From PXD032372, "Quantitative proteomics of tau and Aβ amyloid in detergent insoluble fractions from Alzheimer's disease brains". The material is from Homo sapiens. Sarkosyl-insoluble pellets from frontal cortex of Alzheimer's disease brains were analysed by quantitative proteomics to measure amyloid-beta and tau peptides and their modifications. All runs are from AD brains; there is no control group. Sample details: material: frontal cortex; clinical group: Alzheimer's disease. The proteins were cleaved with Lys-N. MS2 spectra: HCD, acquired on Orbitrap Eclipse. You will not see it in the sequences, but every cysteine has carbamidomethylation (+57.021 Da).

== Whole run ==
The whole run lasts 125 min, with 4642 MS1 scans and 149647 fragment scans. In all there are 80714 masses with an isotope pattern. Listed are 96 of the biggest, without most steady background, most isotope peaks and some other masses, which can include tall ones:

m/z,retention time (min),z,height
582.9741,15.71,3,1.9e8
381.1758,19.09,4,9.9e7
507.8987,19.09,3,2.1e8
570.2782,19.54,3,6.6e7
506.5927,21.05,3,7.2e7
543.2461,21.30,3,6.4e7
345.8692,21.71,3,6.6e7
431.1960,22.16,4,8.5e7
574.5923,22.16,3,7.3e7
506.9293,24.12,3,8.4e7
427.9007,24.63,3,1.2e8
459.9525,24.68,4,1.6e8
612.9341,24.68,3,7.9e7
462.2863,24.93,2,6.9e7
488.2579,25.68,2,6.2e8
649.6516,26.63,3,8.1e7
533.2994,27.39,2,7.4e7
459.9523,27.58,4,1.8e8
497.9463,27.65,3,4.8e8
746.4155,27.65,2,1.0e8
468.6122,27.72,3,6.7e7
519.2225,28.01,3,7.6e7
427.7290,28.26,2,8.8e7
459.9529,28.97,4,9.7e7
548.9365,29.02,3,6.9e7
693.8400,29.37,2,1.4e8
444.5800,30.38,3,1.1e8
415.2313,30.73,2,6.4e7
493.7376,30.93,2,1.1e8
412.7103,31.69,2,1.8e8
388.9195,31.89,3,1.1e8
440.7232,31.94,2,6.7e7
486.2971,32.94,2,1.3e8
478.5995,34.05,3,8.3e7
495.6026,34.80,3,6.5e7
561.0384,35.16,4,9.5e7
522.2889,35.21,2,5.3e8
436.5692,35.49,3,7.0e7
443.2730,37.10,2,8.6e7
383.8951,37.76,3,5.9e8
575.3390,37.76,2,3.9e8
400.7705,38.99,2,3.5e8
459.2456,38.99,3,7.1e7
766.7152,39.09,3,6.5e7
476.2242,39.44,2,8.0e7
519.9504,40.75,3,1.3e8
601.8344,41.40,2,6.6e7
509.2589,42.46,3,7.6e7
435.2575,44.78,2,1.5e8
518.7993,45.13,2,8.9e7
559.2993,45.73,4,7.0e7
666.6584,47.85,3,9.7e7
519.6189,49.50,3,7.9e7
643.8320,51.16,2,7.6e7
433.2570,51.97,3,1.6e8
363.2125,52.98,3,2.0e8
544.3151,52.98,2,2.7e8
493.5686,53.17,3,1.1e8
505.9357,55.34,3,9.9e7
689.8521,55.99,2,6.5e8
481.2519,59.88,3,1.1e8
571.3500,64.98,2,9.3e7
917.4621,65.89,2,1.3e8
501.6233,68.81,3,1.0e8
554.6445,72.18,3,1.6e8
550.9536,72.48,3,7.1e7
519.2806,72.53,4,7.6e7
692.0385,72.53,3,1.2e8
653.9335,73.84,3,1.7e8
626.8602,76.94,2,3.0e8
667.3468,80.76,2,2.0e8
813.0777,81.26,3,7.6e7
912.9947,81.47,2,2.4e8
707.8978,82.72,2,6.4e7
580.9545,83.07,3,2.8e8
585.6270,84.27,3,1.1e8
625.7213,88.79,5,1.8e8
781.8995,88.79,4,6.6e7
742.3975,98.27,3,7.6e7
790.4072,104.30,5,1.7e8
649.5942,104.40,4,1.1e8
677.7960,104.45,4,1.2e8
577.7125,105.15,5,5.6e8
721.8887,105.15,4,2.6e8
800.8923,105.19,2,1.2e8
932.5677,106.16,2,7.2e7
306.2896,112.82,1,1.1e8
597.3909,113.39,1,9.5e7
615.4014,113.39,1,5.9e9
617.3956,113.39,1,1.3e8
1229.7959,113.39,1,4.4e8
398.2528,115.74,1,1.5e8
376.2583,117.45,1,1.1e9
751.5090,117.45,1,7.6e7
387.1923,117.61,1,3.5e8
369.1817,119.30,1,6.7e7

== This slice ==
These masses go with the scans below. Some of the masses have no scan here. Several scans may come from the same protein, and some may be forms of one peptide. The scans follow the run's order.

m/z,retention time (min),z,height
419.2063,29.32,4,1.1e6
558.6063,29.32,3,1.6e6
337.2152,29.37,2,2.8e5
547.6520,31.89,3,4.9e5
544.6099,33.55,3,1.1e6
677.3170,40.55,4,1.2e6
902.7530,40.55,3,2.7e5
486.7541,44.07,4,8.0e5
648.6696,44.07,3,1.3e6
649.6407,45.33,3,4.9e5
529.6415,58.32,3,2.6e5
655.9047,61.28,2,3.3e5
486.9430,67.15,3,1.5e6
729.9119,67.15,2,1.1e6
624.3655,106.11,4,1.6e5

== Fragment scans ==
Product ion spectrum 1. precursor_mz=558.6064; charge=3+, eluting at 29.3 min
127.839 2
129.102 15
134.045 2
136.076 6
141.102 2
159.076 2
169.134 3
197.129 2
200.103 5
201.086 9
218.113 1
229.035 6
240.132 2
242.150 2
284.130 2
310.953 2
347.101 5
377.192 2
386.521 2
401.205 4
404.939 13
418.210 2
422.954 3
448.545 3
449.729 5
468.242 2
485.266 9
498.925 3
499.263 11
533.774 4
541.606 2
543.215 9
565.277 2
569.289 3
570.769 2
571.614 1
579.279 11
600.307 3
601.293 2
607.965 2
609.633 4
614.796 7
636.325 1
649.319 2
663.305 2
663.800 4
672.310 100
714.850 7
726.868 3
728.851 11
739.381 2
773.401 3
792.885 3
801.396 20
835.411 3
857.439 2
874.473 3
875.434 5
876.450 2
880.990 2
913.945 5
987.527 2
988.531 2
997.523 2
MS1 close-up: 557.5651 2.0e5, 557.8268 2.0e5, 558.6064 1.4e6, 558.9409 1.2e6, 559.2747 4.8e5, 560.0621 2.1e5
Top candidate: KRYESHPVCADLQA, secure
Source protein: MICOS complex subunit MIC19 (CHCHD3, Q9NX63)
Fragment ions: 672.31 b11++ | 801.40 b6 | 728.85 b12++ | 579.28 b9++ | 499.26 b8++ | 201.09 y2-NH3 | 614.80 b10++ | 136.08 imm Y | 200.10 y2-H2O | 347.10 int CAD | 449.73 b7++ | 663.80 b11-NH3++ | 401.21 b6++ | 773.40 a6 | 792.89 b13++ | 169.13 int PV-CO | 663.31 b11-H2O++ | 197.13 int PV | 997.52 b8 | 570.77 b9-NH3++ | 242.15 int LQ | 218.11 y2

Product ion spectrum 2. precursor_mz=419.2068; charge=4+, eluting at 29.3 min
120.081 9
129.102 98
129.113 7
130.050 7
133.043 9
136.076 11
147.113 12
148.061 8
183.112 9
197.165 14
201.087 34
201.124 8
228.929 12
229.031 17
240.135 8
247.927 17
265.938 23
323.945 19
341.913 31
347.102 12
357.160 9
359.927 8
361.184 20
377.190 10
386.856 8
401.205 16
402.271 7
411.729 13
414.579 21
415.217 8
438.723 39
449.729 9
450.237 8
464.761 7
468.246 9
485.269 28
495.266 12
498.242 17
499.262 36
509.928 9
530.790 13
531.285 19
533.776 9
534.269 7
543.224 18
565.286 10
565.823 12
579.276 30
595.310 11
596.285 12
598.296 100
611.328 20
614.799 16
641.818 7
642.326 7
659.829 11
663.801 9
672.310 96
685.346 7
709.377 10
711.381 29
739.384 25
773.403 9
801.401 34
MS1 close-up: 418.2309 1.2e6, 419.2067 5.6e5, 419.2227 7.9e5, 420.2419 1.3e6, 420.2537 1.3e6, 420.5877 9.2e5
The same neutral mass as scan 1, at another charge and at about the same time. Shared peaks include that scan's b6, b6++, b7++, b8++, b9++, b10++ and b11++.
Top candidate: KRYESHPVCADLQA, probable
Source protein: MICOS complex subunit MIC19 (CHCHD3, Q9NX63)
Fragment ions: 672.31 b11++ | 499.26 b8++ | 801.40 b6 | 201.09 y2-NH3 | 579.28 b9++ | 543.22 int PVCAD | 614.80 b10++ | 401.21 b6++ | 347.10 int CAD | 136.08 imm Y | 773.40 a6 | 133.04 imm C(cam) | 449.73 b7++ | 357.16 int PVC | 663.80 b11-NH3++ | 129.11 imm R
Another precursor seems to contribute: KQVEEALHQLHARD [z=4] - 361.18 y3 | 485.27 b4 | 498.24 y4 | 611.33 y5 | 685.35 b6 | 739.38 y6

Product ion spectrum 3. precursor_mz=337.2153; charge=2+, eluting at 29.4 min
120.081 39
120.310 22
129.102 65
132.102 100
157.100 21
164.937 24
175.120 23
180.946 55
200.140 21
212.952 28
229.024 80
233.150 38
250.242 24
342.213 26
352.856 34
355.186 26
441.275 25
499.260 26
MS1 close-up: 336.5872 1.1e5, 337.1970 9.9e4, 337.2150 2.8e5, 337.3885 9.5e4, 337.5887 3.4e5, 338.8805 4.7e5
Top candidate: KAAAVTL, probable
Source protein: Pyruvate dehydrogenase protein X component, mitochondrial (PDHX, O00330)
Fragment ions: 132.10 y1 | 233.15 y2 | 342.21 b4 | 200.14 b2

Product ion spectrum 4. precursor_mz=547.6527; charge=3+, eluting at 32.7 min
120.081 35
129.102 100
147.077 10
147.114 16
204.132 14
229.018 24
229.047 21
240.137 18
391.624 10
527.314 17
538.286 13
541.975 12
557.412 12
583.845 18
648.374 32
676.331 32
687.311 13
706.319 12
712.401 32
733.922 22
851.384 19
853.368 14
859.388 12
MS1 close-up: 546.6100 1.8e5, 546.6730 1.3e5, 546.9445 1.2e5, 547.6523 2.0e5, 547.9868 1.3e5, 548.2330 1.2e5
Top candidate: RELKQRLLEEQAK, favoured or KRRVAEELALEQAK, outside chance
Fragment ions, assuming the first: 129.10 y1-H2O | 712.40 b11++ | 648.37 b10++ | 733.92 y12-H2O++ | 583.85 b9++ | 147.11 y1 | 541.98 precursor-NH3+++

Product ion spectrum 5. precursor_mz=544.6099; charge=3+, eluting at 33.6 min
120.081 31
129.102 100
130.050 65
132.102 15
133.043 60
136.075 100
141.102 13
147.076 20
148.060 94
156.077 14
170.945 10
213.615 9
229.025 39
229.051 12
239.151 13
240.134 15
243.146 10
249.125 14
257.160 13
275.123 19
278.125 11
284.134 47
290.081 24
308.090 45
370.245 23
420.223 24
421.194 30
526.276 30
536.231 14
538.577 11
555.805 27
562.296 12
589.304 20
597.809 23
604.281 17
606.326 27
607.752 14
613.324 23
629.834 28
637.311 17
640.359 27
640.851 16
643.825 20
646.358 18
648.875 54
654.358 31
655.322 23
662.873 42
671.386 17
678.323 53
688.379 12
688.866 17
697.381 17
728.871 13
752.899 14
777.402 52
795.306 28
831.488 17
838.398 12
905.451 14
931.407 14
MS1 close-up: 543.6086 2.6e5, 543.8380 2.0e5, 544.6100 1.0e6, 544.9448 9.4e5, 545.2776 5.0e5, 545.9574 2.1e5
Top candidate: KQLNENQVRTLCE, secure
Source protein: Serine/threonine-protein phosphatase 2A catalytic subunit beta isoform (PPP2CB, P62714)
Fragment ions: 148.06 y1 | 130.05 y1-H2O | 133.04 imm C(cam) | 678.32 y5 | 777.40 y6 | 308.09 y2 | 662.87 b11++ | 120.08 b2-H2O++ | 654.36 b11-NH3++ | 555.81 b9++ | 606.33 b10++ | 290.08 y2-H2O | 370.25 b3 | 613.32 b5 | 597.81 b10-NH3++ | 240.13 b2-NH3 | 905.45 y7 | 257.16 b2 | 239.15 b2-H2O | 838.40 b7-NH3

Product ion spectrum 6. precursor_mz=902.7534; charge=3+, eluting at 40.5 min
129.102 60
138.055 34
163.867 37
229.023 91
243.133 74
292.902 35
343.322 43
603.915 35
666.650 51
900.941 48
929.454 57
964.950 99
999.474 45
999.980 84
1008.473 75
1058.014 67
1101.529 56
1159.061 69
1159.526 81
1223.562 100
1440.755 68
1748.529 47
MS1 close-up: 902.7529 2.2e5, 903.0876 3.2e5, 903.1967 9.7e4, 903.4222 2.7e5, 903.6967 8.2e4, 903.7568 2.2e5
Top candidate: KESSPSGSKSQRYSGAYGASVSDEEL, probable
Source protein: MICOS complex subunit MIC19 (CHCHD3, Q9NX63)
Fragment ions: 1223.56 b24++ | 964.95 b19++ | 999.98 b20-NH3++ | 1008.47 b20++ | 243.13 y2-H2O | 1159.06 b23++ | 1058.01 b21++ | 929.45 b18++ | 1101.53 b22++ | 900.94 b17++ | 999.47 b20-H2O++

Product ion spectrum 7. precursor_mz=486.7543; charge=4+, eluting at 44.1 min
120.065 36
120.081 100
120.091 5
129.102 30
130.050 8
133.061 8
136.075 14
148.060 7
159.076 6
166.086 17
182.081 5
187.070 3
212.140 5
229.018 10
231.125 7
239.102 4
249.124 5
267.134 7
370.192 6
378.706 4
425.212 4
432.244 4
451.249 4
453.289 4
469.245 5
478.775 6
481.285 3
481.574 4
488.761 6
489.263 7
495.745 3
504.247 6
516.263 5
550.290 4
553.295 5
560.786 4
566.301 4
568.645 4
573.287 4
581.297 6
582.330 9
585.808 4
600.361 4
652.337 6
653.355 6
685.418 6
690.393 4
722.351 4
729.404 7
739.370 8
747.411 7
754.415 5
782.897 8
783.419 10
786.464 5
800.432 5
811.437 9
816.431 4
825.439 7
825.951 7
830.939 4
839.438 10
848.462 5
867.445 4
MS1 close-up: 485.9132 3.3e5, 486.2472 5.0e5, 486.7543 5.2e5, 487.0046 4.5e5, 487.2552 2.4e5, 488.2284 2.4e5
Top candidate: KHSLDASQGTATGPRGIFT, secure
Source protein: Pyruvate dehydrogenase protein X component, mitochondrial (PDHX, O00330)
Fragment ions: 120.08 imm F | 120.07 y1 | 839.44 b17++ | 782.90 b16++ | 739.37 b7 | 747.41 y7 | 729.40 y7-H2O | 267.13 y2 | 581.30 b5 | 652.34 b6 | 504.25 b10-H2O++ | 370.19 b7++ | 159.08 int AS | 249.12 y2-H2O | 848.46 y8 | 451.25 y9-H2O++ | 830.94 b17-NH3++ | 722.35 b7-NH3 | 690.39 y6 | 425.21 b8-H2O++ | 867.45 b8 | 187.07 int DA

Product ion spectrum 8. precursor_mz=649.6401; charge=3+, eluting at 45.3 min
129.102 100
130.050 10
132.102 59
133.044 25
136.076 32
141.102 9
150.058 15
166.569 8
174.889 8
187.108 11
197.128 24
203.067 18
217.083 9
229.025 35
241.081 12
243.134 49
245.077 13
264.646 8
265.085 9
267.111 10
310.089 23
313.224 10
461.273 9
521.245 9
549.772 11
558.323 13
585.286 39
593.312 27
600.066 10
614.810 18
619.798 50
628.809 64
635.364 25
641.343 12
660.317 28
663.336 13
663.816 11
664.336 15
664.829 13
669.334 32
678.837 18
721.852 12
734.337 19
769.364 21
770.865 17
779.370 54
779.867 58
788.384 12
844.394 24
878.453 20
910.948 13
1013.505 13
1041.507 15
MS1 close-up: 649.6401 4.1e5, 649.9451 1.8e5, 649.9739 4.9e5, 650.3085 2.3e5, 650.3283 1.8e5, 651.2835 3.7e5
Against scan 6, this peptide measures about 759.34 Da lighter. Moved by the same mass, divided by the ion's charge: scan 6's b18++ to 549.77 (b10++ here), b19++ to 585.29 (b11++ here), b20++ to 628.81 (b12++ here), b22++ to 721.85 (b14++ here).
Top candidate: KSQRYSGAYGASVSDEEL, probable
Source protein: MICOS complex subunit MIC19 (CHCHD3, Q9NX63)
Fragment ions: 628.81 b12++ | 132.10 y1 | 779.87 b15++ iso1 | 779.37 b15++ | 619.80 b12-H2O++ | 243.13 y2-H2O | 585.29 b11++ | 136.08 imm Y | 669.33 b13-H2O++ | 878.45 b8 | 770.87 b15-NH3++ | 1041.51 b9 | 721.85 b14++ | 549.77 b10++

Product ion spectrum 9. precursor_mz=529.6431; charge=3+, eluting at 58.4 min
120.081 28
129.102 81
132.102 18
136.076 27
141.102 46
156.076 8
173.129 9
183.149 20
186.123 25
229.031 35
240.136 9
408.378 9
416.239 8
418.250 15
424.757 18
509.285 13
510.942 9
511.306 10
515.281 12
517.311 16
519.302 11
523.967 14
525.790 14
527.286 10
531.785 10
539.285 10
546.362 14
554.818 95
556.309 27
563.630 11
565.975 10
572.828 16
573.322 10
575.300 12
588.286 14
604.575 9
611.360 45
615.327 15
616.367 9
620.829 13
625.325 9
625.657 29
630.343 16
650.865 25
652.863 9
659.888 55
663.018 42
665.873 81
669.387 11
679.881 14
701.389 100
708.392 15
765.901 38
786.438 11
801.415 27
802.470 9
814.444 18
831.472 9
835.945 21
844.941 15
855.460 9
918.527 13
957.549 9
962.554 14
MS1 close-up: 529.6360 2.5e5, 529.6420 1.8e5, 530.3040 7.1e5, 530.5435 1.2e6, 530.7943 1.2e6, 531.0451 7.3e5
Top candidate: KGIQEIADSVKALSK, probable
Source protein: Pyruvate dehydrogenase protein X component, mitochondrial (PDHX, O00330)
Fragment ions: 129.10 y1-H2O | 141.10 b3-H2O++ | 556.31 b5 | 186.12 b2 | 523.97 precursor-NH3+++ | 546.36 y5 | 918.53 y9 | 669.39 b6 | 539.29 b5-NH3 | 855.46 b8

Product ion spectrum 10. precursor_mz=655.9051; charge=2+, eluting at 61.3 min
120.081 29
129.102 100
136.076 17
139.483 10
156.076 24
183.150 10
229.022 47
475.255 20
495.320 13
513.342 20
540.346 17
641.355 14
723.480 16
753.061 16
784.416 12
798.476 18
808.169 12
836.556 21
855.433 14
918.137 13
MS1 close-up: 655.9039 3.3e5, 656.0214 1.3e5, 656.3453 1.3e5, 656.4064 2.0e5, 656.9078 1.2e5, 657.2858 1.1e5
Top candidate: KGLLTPIIKDAAA, probable
Source protein: Pyruvate dehydrogenase protein X component, mitochondrial (PDHX, O00330)
Fragment ions: 836.56 b8 | 513.34 b5 | 475.26 y5 | 798.48 y8 | 540.35 b10++ | 723.48 b7

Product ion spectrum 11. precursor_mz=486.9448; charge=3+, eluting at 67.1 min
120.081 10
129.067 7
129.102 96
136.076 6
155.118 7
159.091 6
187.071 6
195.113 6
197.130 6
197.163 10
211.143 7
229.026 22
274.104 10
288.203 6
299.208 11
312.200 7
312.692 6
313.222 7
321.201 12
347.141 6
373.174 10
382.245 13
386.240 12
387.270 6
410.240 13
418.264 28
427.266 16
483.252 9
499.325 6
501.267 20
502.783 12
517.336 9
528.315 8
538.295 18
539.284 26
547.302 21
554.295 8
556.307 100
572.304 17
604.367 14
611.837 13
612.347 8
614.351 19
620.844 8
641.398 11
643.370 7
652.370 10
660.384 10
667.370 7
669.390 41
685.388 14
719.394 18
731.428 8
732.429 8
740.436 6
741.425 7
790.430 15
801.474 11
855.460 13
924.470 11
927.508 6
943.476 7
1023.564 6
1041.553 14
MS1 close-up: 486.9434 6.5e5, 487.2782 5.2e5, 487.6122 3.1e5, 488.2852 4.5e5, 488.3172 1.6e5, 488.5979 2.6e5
Relative to scan 9, this peptide measures about 128.09 Da lighter. Recurring here: that scan's b5, b6 and b8. Moved by the same mass: scan 9's y5 to 418.26 (y4 here), y9 to 790.43 (y8 here).
Top candidate: KGIQEIADSVKALS, secure
Source protein: Pyruvate dehydrogenase protein X component, mitochondrial (PDHX, O00330)
Fragment ions: 556.31 b5 | 669.39 b6 | 418.26 y4 | 539.28 b5-NH3 | 719.39 y7 | 538.30 b5-H2O | 572.30 y11-NH3++ | 427.27 b4 | 790.43 y8 | 604.37 y6 | 1041.55 b10 | 410.24 b4-NH3 | 611.84 b12-H2O++ | 855.46 b8 | 386.24 int SVKA | 924.47 b9-H2O | 299.21 b3 | 641.40 a6 | 373.17 int ADSV | 652.37 b6-NH3 | 274.10 int ADS | 517.34 y5 | 528.32 a5 | 620.84 b12++ | 612.35 b12-NH3++ | 313.22 int KAL | 1023.56 b10-H2O | 740.44 b7 | 499.33 y5-H2O | 187.07 int AD

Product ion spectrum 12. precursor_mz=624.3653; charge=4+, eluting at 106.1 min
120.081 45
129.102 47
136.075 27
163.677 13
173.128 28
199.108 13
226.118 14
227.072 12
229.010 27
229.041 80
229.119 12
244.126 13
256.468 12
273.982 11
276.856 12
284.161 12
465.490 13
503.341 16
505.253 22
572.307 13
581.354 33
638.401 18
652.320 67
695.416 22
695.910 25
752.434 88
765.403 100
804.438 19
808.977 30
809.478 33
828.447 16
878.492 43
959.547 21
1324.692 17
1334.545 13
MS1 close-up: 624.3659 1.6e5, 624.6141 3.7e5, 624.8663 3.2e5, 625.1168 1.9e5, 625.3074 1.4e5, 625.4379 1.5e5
Top candidate: KINRLPTPIAGLDNIILFLRGC, probable
Source protein: LIM and calponin homology domains-containing protein 1 (LIMCH1, Q9UPQ0)
Fragment ions: 765.40 y6 | 752.43 b14++ | 652.32 y5 | 120.08 imm F | 878.49 y7 | 809.48 b15++ iso1 | 581.35 b11++ | 808.98 b15++ | 505.25 y4 | 695.42 b13++ | 199.11 int PT | 229.12 int LD

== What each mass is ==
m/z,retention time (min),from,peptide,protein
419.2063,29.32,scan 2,KRYESHPVCADLQA,CHCHD3
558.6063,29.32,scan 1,KRYESHPVCADLQA,CHCHD3
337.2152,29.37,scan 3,KAAAVTL,PDHX
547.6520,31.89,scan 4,RELKQRLLEEQAK (uncertain),-
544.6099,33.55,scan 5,KQLNENQVRTLCE,PPP2CB
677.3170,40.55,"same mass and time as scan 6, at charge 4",KESSPSGSKSQRYSGAYGASVSDEEL,CHCHD3
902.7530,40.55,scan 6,KESSPSGSKSQRYSGAYGASVSDEEL,CHCHD3
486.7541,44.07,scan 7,KHSLDASQGTATGPRGIFT,PDHX
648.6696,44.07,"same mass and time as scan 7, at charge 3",KHSLDASQGTATGPRGIFT,PDHX
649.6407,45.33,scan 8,KSQRYSGAYGASVSDEEL,CHCHD3
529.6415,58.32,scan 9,KGIQEIADSVKALSK,PDHX
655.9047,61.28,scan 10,KGLLTPIIKDAAA,PDHX
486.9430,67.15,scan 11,KGIQEIADSVKALS,PDHX
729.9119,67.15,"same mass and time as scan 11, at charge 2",KGIQEIADSVKALS,PDHX
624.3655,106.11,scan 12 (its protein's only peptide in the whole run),KINRLPTPIAGLDNIILFLRGC,LIMCH1 (rests on one peptide)

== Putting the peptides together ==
- Scans 1, 2, 6 and 8: 3 peptides of MICOS complex subunit MIC19 (CHCHD3, Q9NX63). These scans cover residues 37-62 and 175-188 of its 227 residues.
- Scans 3, 7, 9, 10 and 11: 5 peptides of Pyruvate dehydrogenase protein X component, mitochondrial (PDHX, O00330). These scans cover residues 194-212, 334-340 and 371-398 of its 501 residues.